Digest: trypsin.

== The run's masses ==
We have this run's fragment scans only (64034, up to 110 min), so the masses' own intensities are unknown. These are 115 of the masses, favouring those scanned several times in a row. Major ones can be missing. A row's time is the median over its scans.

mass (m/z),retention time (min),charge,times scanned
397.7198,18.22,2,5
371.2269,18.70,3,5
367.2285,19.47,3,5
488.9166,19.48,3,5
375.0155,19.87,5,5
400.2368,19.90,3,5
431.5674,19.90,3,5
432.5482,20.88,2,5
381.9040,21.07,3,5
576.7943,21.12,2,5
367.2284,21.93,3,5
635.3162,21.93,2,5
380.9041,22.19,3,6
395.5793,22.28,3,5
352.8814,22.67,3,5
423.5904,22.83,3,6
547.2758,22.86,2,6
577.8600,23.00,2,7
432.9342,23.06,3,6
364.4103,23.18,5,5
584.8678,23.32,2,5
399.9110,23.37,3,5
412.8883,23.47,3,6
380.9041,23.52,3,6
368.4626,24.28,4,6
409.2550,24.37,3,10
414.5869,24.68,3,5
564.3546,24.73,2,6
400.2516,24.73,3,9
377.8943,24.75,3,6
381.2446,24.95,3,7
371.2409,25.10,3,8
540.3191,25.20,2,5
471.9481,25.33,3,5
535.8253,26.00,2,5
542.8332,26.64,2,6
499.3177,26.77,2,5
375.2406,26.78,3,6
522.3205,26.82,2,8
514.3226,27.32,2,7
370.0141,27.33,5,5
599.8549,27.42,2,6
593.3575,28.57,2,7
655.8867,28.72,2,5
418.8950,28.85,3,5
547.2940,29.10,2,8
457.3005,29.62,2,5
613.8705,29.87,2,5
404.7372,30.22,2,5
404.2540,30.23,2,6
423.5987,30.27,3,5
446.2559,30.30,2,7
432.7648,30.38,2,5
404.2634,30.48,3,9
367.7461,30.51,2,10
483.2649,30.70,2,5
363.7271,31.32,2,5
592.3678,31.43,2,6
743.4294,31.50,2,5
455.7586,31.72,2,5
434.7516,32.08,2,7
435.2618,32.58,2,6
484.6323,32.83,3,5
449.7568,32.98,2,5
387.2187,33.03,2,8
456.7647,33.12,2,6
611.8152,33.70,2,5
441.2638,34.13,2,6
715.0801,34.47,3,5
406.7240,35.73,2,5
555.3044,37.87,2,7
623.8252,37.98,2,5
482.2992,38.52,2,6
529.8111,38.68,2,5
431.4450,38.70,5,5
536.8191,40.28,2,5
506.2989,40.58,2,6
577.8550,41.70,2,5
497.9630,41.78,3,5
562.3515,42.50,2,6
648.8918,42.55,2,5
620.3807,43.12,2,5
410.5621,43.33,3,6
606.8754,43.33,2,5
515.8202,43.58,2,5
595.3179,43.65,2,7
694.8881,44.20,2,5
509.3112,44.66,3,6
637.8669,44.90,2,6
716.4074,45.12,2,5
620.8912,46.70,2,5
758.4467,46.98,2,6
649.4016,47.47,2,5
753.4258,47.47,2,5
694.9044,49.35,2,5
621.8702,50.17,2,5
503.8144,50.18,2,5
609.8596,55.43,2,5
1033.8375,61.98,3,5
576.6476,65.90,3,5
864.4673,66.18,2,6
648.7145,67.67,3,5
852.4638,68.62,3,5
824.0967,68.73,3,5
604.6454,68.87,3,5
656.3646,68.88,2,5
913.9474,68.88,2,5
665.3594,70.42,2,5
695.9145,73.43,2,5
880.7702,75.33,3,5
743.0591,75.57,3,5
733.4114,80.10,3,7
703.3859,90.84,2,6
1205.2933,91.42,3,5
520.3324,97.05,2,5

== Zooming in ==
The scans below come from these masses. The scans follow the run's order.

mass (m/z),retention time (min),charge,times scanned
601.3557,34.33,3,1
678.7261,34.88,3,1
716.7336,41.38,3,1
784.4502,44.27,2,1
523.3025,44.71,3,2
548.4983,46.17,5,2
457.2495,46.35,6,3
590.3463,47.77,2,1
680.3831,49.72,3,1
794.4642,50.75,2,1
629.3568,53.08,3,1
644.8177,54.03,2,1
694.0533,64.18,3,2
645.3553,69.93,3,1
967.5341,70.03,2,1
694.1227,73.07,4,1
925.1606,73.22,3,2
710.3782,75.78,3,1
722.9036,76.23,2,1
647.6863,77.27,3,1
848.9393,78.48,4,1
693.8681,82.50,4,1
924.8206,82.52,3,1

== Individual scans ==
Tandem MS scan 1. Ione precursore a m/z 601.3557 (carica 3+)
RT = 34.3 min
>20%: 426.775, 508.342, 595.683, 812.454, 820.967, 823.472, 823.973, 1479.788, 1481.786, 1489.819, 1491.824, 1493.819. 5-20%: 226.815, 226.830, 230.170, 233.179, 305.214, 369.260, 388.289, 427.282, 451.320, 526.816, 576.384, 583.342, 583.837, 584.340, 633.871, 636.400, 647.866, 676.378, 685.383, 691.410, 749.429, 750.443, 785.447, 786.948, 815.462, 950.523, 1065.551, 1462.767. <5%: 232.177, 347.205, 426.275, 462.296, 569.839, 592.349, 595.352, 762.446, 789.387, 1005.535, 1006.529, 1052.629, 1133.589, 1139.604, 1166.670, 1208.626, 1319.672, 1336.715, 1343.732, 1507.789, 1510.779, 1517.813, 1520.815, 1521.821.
Peptide candidates:
* [+304.2071]-K[+304.2071]DAENQGK[+304.2071] (99%)
Fragment ions: whole tag (305.214); b1^2 (369.260); b2^2 (426.775); y1 (451.320); b3^2 (462.296); y2 (508.342); b4^2 (526.816); b5^2 (583.837); b5^2 iso1 (584.340); prec-H2O^3 (595.352); prec-NH3^3 (595.683); y3 (636.400); b6^2 (647.866); b7^2 (676.378); y4 (750.443); y6 (950.523); b4 (1052.629); y7 (1065.551); b5 (1166.670)

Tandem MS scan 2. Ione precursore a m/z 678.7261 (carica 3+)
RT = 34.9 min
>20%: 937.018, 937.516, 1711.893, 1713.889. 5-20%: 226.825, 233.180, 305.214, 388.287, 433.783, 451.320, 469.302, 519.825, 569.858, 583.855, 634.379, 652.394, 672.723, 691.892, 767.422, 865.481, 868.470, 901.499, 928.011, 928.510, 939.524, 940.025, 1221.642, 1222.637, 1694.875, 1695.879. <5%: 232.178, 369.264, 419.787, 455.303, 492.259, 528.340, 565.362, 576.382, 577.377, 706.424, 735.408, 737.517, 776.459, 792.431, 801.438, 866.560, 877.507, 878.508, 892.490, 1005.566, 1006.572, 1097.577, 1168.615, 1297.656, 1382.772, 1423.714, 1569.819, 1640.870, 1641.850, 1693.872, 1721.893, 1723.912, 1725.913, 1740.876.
Peptide candidates:
* [+304.2071]-K[+304.2071]EATQTDSNK[+304.2071] (99%)
Fragment ions: whole tag (305.214); b1^2 (369.264); b2^2 (433.783); y1 (451.320); b3^2 (469.302); b4^2 (519.825); y2 (565.362); b5^2 (583.855); b6^2 (634.379); y3 (652.394); prec-H2O^3 (672.723); b7^2 (691.892); b8^2 (735.408); b1 (737.517); y4 (767.422); b9^2 (792.431); b2 (866.560); y5 (868.470); y7 (1097.577); y8 (1168.615); y9 (1297.656); b7 (1382.772)

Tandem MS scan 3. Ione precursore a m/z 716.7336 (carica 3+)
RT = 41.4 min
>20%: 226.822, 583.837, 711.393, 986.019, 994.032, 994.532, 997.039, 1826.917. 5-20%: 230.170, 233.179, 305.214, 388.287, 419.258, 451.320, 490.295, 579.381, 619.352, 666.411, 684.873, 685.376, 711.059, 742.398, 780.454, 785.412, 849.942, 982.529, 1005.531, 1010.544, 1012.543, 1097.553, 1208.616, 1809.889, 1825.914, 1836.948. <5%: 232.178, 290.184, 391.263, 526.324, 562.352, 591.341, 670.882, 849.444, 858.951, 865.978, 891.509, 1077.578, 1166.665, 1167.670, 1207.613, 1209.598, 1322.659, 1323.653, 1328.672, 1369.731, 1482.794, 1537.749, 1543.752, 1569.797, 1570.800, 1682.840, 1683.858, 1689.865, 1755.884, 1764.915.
Peptide candidates:
* [+304.2071]-NAEK[+304.2071]DAMNSQK[+304.2071] (99%)
Fragment ions: whole tag (305.214); a1 (391.263); b1 (419.258); y1 (451.320); b2 (490.295); b4^2 (526.324); y2-NH3 (562.352); y2 (579.381); b5^2 (583.837); a3 (591.341); b6^2 (619.352); y3 (666.411); b7^2 (684.873); b7^2 iso1 (685.376); prec-NH3^3 (711.059); prec-NH3^3 iso1 (711.393); y4 (780.454); b9^2 (785.412); b10^2 (849.444); b10^2 iso1 (849.942); y6 (982.529); y7 (1097.553); b5 (1166.665); b5 iso1 (1167.670); b8 (1482.794)

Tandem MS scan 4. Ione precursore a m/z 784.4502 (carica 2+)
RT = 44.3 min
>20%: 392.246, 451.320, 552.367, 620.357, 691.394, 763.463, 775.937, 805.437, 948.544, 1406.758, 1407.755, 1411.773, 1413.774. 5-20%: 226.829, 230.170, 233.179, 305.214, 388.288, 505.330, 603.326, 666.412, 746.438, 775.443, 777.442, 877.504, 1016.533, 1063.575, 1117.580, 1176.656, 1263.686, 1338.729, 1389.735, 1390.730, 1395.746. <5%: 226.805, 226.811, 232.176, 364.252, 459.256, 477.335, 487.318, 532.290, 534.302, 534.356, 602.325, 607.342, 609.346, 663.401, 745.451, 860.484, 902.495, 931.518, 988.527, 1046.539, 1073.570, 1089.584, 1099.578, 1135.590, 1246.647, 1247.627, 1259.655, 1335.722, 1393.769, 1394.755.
Peptide candidates:
* [+304.2071]-SLDANPNTK[+304.2071] (99%)
Fragment ions: whole tag (305.214); a1 (364.252); b1 (392.246); y1 (451.320); a2 (477.335); b2-H2O (487.318); b2 (505.330); y7^2 (532.290); y2-H2O (534.356); y2 (552.367); b3 (620.357); a4 (663.401); y3 (666.412); b4 (691.394); y4-H2O (745.451); y4-NH3 (746.438); y4 (763.463); prec-H2O^2 (775.443); prec-NH3^2 (775.937); a5 (777.442); b5 (805.437); y5-NH3 (860.484); y5 (877.504); b6 (902.495); y6-NH3 (931.518); y6 (948.544); b7 (1016.533); y7-NH3 (1046.539); y7 (1063.575); a8 (1089.584); b8-H2O (1099.578); b8 (1117.580); y8 (1176.656)

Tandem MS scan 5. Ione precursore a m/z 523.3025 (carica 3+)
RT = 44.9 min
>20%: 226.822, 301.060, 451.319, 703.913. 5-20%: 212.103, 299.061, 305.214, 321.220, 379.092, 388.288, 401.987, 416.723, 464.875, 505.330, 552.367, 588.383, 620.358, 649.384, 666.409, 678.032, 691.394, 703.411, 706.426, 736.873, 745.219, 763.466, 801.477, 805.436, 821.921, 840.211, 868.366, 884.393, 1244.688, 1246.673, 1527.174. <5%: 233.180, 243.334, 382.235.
The same neutral mass as scan 4, in a different charge state. The peaks in common include scan 4's b2, b3, b4, b5, y1, y2, y3 and y4.
Peptide candidates:
* [+304.2071]-SLDANPNTK[+304.2071] (99%)
Fragment ions: whole tag (305.214); y4^2 (382.235); y1 (451.319); b2 (505.330); y2 (552.367); b3 (620.358); y3-NH3 (649.384); y3 (666.409); b4 (691.394); y4 (763.466); b5 (805.436)

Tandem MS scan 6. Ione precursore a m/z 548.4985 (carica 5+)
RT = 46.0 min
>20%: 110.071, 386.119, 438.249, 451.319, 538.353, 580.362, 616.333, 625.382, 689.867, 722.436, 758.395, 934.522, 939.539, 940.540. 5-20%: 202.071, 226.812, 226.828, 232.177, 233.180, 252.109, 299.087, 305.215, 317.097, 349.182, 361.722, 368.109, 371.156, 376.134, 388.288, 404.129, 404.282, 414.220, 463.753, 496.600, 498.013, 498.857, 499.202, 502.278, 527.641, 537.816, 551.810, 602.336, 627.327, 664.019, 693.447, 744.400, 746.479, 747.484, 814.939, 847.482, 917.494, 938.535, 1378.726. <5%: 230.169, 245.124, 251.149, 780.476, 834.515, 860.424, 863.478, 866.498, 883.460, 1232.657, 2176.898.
Peptide candidates:
* [+304.2071]-IREGDQVEFHLHNHPSSK[+304.2071] (99%)
Fragment ions: Imm-H (110.071); whole tag (305.215); y4^2 (361.722); b5^2 (438.249); y1 (451.319); b6^2 (502.278); y2 (538.353); b7^2 (551.810); b8^2 (616.333); y3 (625.382); b13^3 (627.327); b9^2 (689.867); y4 (722.436); b10^2 (758.395); b11^2 (814.939); b12^2 (883.460); b9 (1378.726)

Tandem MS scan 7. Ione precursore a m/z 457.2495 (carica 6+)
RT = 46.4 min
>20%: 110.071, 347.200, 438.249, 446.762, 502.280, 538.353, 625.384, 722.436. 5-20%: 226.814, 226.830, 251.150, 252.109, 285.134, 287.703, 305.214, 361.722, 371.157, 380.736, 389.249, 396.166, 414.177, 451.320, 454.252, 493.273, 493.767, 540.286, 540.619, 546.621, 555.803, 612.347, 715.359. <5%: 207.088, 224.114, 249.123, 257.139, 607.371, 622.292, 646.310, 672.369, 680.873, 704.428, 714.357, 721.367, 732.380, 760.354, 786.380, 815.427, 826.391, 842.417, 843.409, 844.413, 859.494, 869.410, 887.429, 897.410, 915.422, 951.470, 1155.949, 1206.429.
Same neutral mass as scan 6, at another charge and at about the same time. Recurring here: that scan's b5^2, b6^2, y1, y2, y3, y4 and y4^2.
Peptide candidates:
* [+304.2071]-IREGDQVEFHLHNHPSSK[+304.2071] (99%)
Fragment ions: Imm-H (110.071); internal-HN-CO (224.114); internal-HL (251.150); internal-HN (252.109); internal-FH-CO (257.139); internal-FH (285.134); b2^2 (287.703); whole tag (305.214); y4^2 (361.722); b4^2 (380.736); internal-EFH-H2O (396.166); internal-EFH (414.177); b5^2 (438.249); y1 (451.320); y9^3 (454.252); b6-H2O^2 (493.273); b6-NH3^2 (493.767); b6^2 (502.280); y2 (538.353); y7^2 (555.803); y3-H2O (607.371); y8^2 (612.347); y3 (625.384); y9^2 (680.873); y4-H2O (704.428); y4 (722.436); y5 (859.494)

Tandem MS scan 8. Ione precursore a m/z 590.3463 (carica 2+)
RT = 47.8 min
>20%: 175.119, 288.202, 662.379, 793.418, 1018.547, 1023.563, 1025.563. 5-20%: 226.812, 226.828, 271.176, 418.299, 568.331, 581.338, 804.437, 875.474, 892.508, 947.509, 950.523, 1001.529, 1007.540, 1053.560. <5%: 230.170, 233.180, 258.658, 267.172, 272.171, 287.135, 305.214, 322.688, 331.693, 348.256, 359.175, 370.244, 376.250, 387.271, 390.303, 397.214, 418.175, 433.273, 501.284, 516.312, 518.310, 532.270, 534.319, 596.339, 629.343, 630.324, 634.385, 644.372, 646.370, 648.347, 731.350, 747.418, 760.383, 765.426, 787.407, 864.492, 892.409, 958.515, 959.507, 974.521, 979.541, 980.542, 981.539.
Peptide candidates:
* [+304.2071]-AGTQMVIR (99%)
Fragment ions: y1 (175.119); y2-NH3 (271.176); internal-GTQ (287.135); y2 (288.202); whole tag (305.214); a1 (348.256); internal-QMV (359.175); y3-NH3 (370.244); b1 (376.250); y3 (387.271); internal-GTQM (418.175); b2 (433.273); y4-NH3 (501.284); b3-H2O (516.312); y4 (518.310); b3 (534.319); prec-H2O^2 (581.338); y5-NH3 (629.343); a4 (634.385); b4-H2O (644.372); y5 (646.370); b4 (662.379); y6 (747.418); a5 (765.426); y7-NH3 (787.407); b5 (793.418); y7 (804.437)

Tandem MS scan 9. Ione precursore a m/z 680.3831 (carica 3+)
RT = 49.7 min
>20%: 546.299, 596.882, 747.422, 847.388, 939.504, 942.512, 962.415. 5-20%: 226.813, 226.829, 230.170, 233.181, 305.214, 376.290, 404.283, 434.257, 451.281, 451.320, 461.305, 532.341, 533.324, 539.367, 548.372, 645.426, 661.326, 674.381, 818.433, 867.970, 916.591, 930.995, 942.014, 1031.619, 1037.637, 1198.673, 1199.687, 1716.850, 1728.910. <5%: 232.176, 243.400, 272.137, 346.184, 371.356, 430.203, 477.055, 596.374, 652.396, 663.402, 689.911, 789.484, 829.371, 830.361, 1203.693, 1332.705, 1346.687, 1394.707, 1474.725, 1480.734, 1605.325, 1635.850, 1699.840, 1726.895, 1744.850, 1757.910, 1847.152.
Peptide candidates:
* [+304.2071]-VGAIK[+304.2071]N[+0.9840]GEDVTGNR (99%)
Fragment ions: y2-NH3 (272.137); whole tag (305.214); y3 (346.184); a1 (376.290); b1 (404.283); y4-NH3 (430.203); b2 (461.305); b3 (532.341); b5^2 (539.367); y5 (546.299); b6^2 (596.882); b4 (645.426); y6 (661.326); prec-H2O^3 (674.381); b8^2 (689.911); b9^2 (747.422); y13^2 (818.433); y8-H2O (829.371); y8-NH3 (830.361); y8 (847.388); y9 (962.415); y10 (1394.707); y13 (1635.850)

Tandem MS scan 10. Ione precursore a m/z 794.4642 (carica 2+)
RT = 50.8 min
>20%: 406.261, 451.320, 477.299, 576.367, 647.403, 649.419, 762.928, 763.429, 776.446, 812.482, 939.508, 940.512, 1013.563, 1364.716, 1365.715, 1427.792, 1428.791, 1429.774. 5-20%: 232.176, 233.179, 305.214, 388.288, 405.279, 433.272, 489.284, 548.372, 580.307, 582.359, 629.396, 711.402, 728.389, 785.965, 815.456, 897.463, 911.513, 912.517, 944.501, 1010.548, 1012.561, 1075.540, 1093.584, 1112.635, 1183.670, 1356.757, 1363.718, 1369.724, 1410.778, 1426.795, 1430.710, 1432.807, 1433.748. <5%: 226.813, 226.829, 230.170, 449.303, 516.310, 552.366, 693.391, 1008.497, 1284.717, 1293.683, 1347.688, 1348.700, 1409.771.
Peptide candidates:
* [+304.2071]-TAVAEYPTK[+304.2071] (99%)
Fragment ions: whole tag (305.214); b1 (406.261); a2 (449.303); y1 (451.320); b2 (477.299); a3 (548.372); y2 (552.366); b3 (576.367); b4-H2O (629.396); b4 (647.403); y3 (649.419); b5 (776.446); y4 (812.482); a6 (911.513); b6 (939.508); y6 (1012.561)

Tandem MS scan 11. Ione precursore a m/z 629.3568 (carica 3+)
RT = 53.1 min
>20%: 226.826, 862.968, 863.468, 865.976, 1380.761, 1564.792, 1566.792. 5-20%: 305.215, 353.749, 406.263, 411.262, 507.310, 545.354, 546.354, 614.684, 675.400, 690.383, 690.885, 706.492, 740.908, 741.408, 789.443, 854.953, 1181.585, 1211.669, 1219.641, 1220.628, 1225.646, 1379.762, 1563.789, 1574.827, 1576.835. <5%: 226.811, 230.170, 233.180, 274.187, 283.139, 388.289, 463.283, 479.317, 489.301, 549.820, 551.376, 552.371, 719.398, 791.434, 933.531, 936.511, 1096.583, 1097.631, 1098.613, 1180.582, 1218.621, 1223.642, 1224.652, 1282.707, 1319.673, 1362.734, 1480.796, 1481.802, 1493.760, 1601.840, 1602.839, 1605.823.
Peptide candidates:
* [+304.2071]-TTPANFEDK[+304.2071]VR (99%)
Fragment ions: y2 (274.187); internal-PAN (283.139); whole tag (305.215); y3^2 (353.749); b1 (406.263); y4^2 (411.262); a2 (479.317); b2-H2O (489.301); b2 (507.310); b4 (675.400); y9^2 (690.383); y9^2 iso1 (690.885); y3 (706.492); y10^2 (740.908); y10^2 iso1 (741.408); b5 (789.443); y5-NH3 (933.531); b6 (936.511); y6 (1097.631); b8 (1180.582); b8 iso1 (1181.585); y7 (1211.669); y8 (1282.707); y9-NH3 (1362.734); y9 (1379.762); y9 iso1 (1380.761); y10 (1480.796); y10 iso1 (1481.802)

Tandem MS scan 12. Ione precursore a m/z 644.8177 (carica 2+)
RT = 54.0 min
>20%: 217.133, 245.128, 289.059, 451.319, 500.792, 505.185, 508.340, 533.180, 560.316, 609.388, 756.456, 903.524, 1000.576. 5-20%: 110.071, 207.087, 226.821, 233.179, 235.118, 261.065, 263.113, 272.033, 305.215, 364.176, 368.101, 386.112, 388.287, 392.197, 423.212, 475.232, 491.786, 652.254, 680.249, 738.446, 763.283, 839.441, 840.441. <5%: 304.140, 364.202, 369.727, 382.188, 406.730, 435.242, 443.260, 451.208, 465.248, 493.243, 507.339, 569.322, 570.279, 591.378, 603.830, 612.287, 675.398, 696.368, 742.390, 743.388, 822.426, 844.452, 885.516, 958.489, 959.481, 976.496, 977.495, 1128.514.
Peptide candidates: unassigned

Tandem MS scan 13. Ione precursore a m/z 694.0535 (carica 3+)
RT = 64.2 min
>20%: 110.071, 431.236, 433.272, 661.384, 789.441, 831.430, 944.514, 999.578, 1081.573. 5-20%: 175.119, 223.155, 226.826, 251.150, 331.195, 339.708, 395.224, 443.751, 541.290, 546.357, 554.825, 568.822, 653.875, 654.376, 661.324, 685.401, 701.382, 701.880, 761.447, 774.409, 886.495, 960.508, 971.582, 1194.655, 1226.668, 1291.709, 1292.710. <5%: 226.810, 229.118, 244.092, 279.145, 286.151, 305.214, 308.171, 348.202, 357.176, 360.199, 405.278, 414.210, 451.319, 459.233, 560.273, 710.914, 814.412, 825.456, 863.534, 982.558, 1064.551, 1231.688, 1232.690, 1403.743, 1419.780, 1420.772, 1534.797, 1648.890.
Peptide candidates:
* [+304.2071]-QIDQPLHLGITEAGGAR (99%)
Fragment ions: Imm-H (110.071); y1 (175.119); internal-LH-CO (223.155); internal-ID (229.118); internal-DQ (244.092); internal-LH (251.150); y3-NH3 (286.151); whole tag (305.214); internal-HLG (308.171); internal-PLH (348.202); internal-IDQ (357.176); y4 (360.199); a1 (405.278); y5-NH3 (414.210); y5 (431.236); b1 (433.272); y11^2 (541.290); b2 (546.357); y6 (560.273); b7^2 (568.822); b9^2 (653.875); b9^2 iso1 (654.376); y7 (661.324); b3 (661.384); y14-H2O^2 (701.382); y14-NH3^2 (701.880); a4 (761.447); y8 (774.409); b4 (789.441); b12^2 (825.456); y9 (831.430); b5 (886.495); y10 (944.514); a6 (971.582); b6-NH3 (982.558); b6 (999.578); y11-NH3 (1064.551); y11 (1081.573); y12 (1194.655); b8-NH3 (1232.690); y13 (1291.709); y13 iso1 (1292.710); y14 (1419.780); y14 iso1 (1420.772); y15 (1534.797)

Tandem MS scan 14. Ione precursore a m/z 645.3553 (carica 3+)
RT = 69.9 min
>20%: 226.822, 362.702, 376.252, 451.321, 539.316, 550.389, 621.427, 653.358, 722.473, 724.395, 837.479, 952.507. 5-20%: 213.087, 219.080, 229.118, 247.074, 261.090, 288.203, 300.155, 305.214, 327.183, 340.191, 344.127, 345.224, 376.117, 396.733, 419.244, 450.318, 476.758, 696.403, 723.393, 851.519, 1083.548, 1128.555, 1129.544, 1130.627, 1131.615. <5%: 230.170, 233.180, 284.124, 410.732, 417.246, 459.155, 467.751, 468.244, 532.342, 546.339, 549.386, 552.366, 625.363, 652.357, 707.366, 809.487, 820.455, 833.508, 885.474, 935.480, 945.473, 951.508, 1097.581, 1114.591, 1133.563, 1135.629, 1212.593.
Peptide candidates:
* [+304.2071]-AYNALDMETAVK[+304.2071] (99%)
Fragment ions: internal-DM-CO (219.080); internal-LD (229.118); internal-DM (247.074); internal-ME (261.090); internal-ALD (300.155); whole tag (305.214); internal-DME (376.117); b1 (376.252); y1 (451.321); b2 (539.316); y2 (550.389); y3 (621.427); a3 (625.363); b3 (653.358); a4 (696.403); b4-NH3 (707.366); y4 (722.473); b4 (724.395); a5 (809.487); b5-NH3 (820.455); y5-H2O (833.508); b5 (837.479); y5 (851.519); b6-NH3 (935.480); b6 (952.507); b7 (1083.548); y7 (1097.581); b8 (1212.593)

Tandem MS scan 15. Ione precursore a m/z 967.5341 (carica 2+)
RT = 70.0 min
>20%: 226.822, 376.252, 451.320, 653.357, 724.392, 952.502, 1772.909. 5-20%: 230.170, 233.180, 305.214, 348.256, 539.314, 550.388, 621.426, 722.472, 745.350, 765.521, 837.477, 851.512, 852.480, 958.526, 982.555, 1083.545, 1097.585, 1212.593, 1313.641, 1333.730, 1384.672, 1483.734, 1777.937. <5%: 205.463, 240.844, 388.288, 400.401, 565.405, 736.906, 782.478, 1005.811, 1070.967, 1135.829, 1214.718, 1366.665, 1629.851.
Same neutral mass as scan 14, in a different charge state and at about the same time. Shared peaks include that scan's b7, b8, y1, y2, y3, y4, y5 and y7.
Peptide candidates:
* [+304.2071]-AYNALDMETAVK[+304.2071] (99%)
Fragment ions: whole tag (305.214); a1 (348.256); b1 (376.252); y1 (451.320); b2 (539.314); y2 (550.388); y3 (621.426); b3 (653.357); y4 (722.472); b4 (724.392); b5 (837.477); y5 (851.512); b6 (952.502); prec-H2O^2 (958.526); y6 (982.555); b7 (1083.545); y7 (1097.585); b8 (1212.593); b9 (1313.641); b10-H2O (1366.665); b10 (1384.672); b11 (1483.734)

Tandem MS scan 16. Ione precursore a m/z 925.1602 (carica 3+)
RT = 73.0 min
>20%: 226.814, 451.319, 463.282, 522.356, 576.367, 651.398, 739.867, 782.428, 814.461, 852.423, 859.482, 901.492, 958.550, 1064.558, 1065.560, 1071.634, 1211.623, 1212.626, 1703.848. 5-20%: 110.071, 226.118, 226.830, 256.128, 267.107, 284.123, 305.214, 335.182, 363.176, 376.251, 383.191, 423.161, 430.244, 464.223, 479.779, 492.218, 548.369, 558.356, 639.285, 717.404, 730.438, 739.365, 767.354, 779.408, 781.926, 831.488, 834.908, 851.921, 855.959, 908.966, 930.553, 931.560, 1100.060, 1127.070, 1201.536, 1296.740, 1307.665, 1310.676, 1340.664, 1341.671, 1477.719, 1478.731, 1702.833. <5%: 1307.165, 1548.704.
Peptide candidates:
* [+304.2071]-ASLPGEVIPQHEFYSYEAK[+304.2071] (99%)
Fragment ions: Imm-H (110.071); internal-PQ (226.118); internal-HE (267.107); internal-PGE (284.123); whole tag (305.214); internal-PQH (363.176); b1 (376.251); internal-PGEV (383.191); y1 (451.319); b2 (463.282); internal-PQHE (492.218); y2 (522.356); a3 (548.369); b3-H2O (558.356); b3 (576.367); internal-PQHEF (639.285); y3 (651.398); b11^2 (717.404); b5 (730.438); y9^2 (739.365); y9^2 iso1 (739.867); b12^2 (781.926); b12^2 iso1 (782.428); y4 (814.461); a6 (831.488); y11^2 (851.921); y11^2 iso1 (852.423); b6 (859.482); y5 (901.492); a7 (930.553); a7 iso1 (931.560); b7 (958.550); y6 (1064.558); y6 iso1 (1065.560); b8 (1071.634); y7 (1211.623); y7 iso1 (1212.626); b10 (1296.740); y8 (1340.664); y8 iso1 (1341.671); y9 (1477.719); y9 iso1 (1478.731); y11 (1702.833)

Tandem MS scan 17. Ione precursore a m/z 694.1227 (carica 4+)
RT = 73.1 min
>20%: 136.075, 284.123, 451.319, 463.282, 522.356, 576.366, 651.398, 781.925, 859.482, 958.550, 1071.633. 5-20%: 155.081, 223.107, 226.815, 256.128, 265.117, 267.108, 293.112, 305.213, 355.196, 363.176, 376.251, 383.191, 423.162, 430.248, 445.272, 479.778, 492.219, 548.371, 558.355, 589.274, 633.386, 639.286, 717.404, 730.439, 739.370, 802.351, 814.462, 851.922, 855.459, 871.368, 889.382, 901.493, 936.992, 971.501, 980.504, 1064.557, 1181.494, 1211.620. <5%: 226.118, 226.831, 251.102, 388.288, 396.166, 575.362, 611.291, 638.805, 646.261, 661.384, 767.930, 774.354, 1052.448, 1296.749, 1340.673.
Same neutral mass as scan 16, in a different charge state and at about the same time. The peaks in common include that scan's y3, y4, y5, y6, y7, y8, y9^2 and y11^2.
Peptide candidates:
* [+304.2071]-ASLPGEVIPQHEFYSYEAK[+304.2071] (99%)
Fragment ions: Imm-Y (136.075); internal-PG (155.081); internal-YS-CO (223.107); internal-PQ (226.118); internal-YS (251.102); internal-YE-CO (265.117); internal-HE (267.108); internal-PGE (284.123); internal-YE (293.112); whole tag (305.213); internal-SLPG (355.196); internal-PQH (363.176); b1 (376.251); internal-PGEV (383.191); b2-H2O (445.272); y1 (451.319); b2 (463.282); internal-PQHE (492.219); y2 (522.356); a3 (548.371); b3-H2O (558.355); b3 (576.366); y3-H2O (633.386); internal-PQHEF (639.286); y3 (651.398); b11^2 (717.404); b5 (730.439); y9^2 (739.370); b12^2 (781.925); internal-PQHEFY (802.351); y4 (814.462); y11^2 (851.922); b13^2 (855.459); b6 (859.482); y5 (901.493); b14^2 (936.992); b7 (958.550); b15-H2O^2 (971.501); b15^2 (980.504); y6 (1064.557); b8 (1071.633); y7 (1211.620); b10 (1296.749); y8 (1340.673)

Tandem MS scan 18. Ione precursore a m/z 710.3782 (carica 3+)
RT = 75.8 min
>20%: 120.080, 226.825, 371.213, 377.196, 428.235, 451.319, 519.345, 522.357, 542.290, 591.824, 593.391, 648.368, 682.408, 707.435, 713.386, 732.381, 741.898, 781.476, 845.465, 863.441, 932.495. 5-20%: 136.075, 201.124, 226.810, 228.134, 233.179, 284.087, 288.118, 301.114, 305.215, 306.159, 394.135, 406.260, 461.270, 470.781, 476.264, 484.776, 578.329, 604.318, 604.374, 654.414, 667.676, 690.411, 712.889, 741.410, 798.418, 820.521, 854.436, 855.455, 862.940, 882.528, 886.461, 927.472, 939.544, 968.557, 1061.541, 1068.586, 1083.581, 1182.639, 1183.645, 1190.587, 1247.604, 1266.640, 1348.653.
Peptide candidates:
* [+304.2071]-TLYVTGEESLQQVAMR (99%)
Fragment ions: Imm-Y (136.075); internal-TGE (288.118); whole tag (305.215); y2 (306.159); y3 (377.196); b1 (406.260); y4 (476.264); b2 (519.345); y5 (604.318); a3 (654.414); b3 (682.408); y6 (732.381); b4 (781.476); y7 (845.465); b5 (882.528); y8 (932.495); b6 (939.544); y9 (1061.541); b7 (1068.586); y10 (1190.587); y11 (1247.604); b9-H2O (1266.640); y12 (1348.653)

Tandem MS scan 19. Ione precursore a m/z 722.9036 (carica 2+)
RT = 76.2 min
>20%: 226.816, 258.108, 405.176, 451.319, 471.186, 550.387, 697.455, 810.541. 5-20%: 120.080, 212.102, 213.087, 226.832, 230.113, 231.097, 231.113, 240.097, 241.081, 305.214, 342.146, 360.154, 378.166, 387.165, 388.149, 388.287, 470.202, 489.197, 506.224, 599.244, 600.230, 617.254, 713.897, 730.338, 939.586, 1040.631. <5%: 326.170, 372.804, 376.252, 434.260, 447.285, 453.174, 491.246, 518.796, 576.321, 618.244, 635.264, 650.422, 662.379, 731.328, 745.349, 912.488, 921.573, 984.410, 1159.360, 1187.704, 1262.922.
Peptide candidates:
* QEFTELFVK[+304.2071] (99%)
Fragment ions: Imm-F (120.080); internal-TE-H2O (213.087); a2 (230.113); internal-TE (231.097); b2-H2O (240.097); b2-NH3 (241.081); b2 (258.108); whole tag (305.214); internal-EFT-H2O (360.154); internal-EFT (378.166); b3-H2O (387.165); b3-NH3 (388.149); b3 (405.176); y1 (451.319); b4-NH3 (489.197); internal-FTEL (491.246); b4 (506.224); y2 (550.387); b5-H2O (617.254); b5-NH3 (618.244); b5 (635.264); y3 (697.455); prec-H2O^2 (713.897); b6-H2O (730.338); b6-NH3 (731.328); y4 (810.541); y5-H2O (921.573); y5 (939.586); y6 (1040.631); y7 (1187.704)

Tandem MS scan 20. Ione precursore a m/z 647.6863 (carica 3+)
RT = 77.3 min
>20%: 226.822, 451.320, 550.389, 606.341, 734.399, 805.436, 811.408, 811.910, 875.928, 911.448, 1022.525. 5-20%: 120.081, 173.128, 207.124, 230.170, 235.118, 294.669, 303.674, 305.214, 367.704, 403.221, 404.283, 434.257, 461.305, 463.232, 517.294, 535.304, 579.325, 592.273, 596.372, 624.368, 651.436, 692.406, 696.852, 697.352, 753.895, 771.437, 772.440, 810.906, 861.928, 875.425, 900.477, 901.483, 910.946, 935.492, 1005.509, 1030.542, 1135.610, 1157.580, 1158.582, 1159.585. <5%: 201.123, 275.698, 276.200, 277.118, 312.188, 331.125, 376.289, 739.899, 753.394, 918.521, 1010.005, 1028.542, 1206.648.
Peptide candidates:
* [+304.2071]-ETAQAISNELGFTVR selected as M+1 (99%)
Fragment ions: Imm-F (120.081); whole tag (305.214); internal-SNE (331.125); b1 (434.257); b2-H2O (517.294); b2 (535.304); y5 (579.325); b3 (606.341); y6 (692.406); b4 (734.399); y14^2 (753.895); b5 (805.436); b6 (918.521); y8 (935.492); y9 (1022.525); y10 (1135.610); y11 (1206.648)

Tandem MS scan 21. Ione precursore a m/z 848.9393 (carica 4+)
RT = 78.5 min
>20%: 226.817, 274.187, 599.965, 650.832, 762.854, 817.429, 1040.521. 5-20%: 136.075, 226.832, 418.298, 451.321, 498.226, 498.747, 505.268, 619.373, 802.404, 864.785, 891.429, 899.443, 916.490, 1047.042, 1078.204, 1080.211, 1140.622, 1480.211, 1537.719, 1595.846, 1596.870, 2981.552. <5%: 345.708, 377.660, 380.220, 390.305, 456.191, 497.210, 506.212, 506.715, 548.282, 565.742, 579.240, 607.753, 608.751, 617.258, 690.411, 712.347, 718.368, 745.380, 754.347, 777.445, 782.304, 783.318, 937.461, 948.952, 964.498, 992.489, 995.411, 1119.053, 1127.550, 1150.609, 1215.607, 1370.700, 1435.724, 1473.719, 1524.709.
Peptide candidates:
* [+304.2071]-ISNASSYIQLVDPERDNRIDGLENDVR (90%)
Fragment ions: Imm-Y (136.075); y2 (274.187); a1 (390.305); b1 (418.298); internal-DPER (498.226); y15^3 (599.965); b3 (619.373); y11^2 (650.832); b4 (690.411); y6 (745.380); b5 (777.445); y7 (802.404); y15^2 (899.443); y26^3 (992.489); b25^3 (1040.521); b16^2 (1047.042); b8 (1140.622); b12 (1595.846)

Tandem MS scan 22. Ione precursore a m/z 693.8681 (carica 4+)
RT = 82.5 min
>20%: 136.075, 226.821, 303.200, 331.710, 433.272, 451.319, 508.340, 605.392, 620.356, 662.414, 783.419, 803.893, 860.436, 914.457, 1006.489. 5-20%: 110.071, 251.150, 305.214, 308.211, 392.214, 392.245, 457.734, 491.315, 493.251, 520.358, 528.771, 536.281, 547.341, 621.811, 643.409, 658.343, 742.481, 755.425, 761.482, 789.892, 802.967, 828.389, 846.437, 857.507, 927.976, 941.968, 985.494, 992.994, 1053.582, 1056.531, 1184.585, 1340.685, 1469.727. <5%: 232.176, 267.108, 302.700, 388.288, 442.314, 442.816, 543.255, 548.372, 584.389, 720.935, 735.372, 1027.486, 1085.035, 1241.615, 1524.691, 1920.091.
Peptide candidates:
* [+304.2071]-SVEYMAAQGVEHLYEVGPGK[+304.2071] (99%)
Fragment ions: Imm-H (110.071); Imm-Y (136.075); internal-HL (251.150); internal-EH (267.108); y3^2 (303.200); whole tag (305.214); y4^2 (331.710); b1 (392.245); y1 (451.319); b2 (491.315); y2 (508.340); internal-EHLY (543.255); y3 (605.392); b3 (620.356); y4 (662.414); a4 (755.425); y5 (761.482); b4 (783.419); b12^2 (803.893); b13^2 (860.436); b5 (914.457); b14^2 (941.968); b6 (985.494); b15^2 (1006.489); y7 (1053.582); b7 (1056.531); b8 (1184.585); b9 (1241.615); b10 (1340.685); b11 (1469.727)

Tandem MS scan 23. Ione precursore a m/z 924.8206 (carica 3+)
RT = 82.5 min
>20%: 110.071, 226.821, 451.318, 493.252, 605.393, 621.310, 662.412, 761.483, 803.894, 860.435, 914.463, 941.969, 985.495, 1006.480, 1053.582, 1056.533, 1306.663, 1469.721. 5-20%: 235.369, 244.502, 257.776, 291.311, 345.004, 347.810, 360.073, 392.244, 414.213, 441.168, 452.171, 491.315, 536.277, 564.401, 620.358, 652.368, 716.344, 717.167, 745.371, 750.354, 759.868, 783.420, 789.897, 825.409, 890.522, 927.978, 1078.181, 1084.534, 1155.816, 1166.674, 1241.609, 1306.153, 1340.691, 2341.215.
Same neutral mass as scan 22, in a different charge state and at about the same time. The peaks in common include scan 22's b13^2, b14^2, b15^2, y1, y3, y4, y5 and y7.
Peptide candidates:
* [+304.2071]-SVEYMAAQGVEHLYEVGPGK[+304.2071] (99%)
Fragment ions: Imm-H (110.071); b1 (392.244); internal-HLY (414.213); y1 (451.318); b2 (491.315); y3 (605.393); b3 (620.358); y9^2 (652.368); y4 (662.412); y5 (761.483); b4 (783.420); b12^2 (803.894); b13^2 (860.435); y6 (890.522); b5 (914.463); b14^2 (941.969); b6 (985.495); b15^2 (1006.480); y7 (1053.582); b7 (1056.533); b17^2 (1084.534); y8 (1166.674); b9 (1241.609); b10 (1340.691); b11 (1469.721)

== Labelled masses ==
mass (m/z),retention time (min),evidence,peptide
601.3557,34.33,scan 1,[+304.2071]-K[+304.2071]DAENQGK[+304.2071]
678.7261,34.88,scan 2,[+304.2071]-K[+304.2071]EATQTDSNK[+304.2071]
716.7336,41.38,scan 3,[+304.2071]-NAEK[+304.2071]DAMNSQK[+304.2071]
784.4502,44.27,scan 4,[+304.2071]-SLDANPNTK[+304.2071]
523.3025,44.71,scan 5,[+304.2071]-SLDANPNTK[+304.2071]
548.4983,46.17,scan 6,[+304.2071]-IREGDQVEFHLHNHPSSK[+304.2071]
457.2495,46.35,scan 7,[+304.2071]-IREGDQVEFHLHNHPSSK[+304.2071]
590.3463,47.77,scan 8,[+304.2071]-AGTQMVIR
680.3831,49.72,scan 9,[+304.2071]-VGAIK[+304.2071]N[+0.9840]GEDVTGNR
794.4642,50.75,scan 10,[+304.2071]-TAVAEYPTK[+304.2071]
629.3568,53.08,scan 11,[+304.2071]-TTPANFEDK[+304.2071]VR
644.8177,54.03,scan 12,unlabelled
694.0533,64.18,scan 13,[+304.2071]-QIDQPLHLGITEAGGAR
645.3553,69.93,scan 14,[+304.2071]-AYNALDMETAVK[+304.2071]
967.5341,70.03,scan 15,[+304.2071]-AYNALDMETAVK[+304.2071]
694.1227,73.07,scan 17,[+304.2071]-ASLPGEVIPQHEFYSYEAK[+304.2071]
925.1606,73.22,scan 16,[+304.2071]-ASLPGEVIPQHEFYSYEAK[+304.2071]
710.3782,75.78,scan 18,[+304.2071]-TLYVTGEESLQQVAMR
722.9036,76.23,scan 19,QEFTELFVK[+304.2071]
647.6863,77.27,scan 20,[+304.2071]-ETAQAISNELGFTVR selected as M+1
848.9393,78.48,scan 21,[+304.2071]-ISNASSYIQLVDPERDNRIDGLENDVR
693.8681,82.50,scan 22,[+304.2071]-SVEYMAAQGVEHLYEVGPGK[+304.2071]
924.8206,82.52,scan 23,[+304.2071]-SVEYMAAQGVEHLYEVGPGK[+304.2071]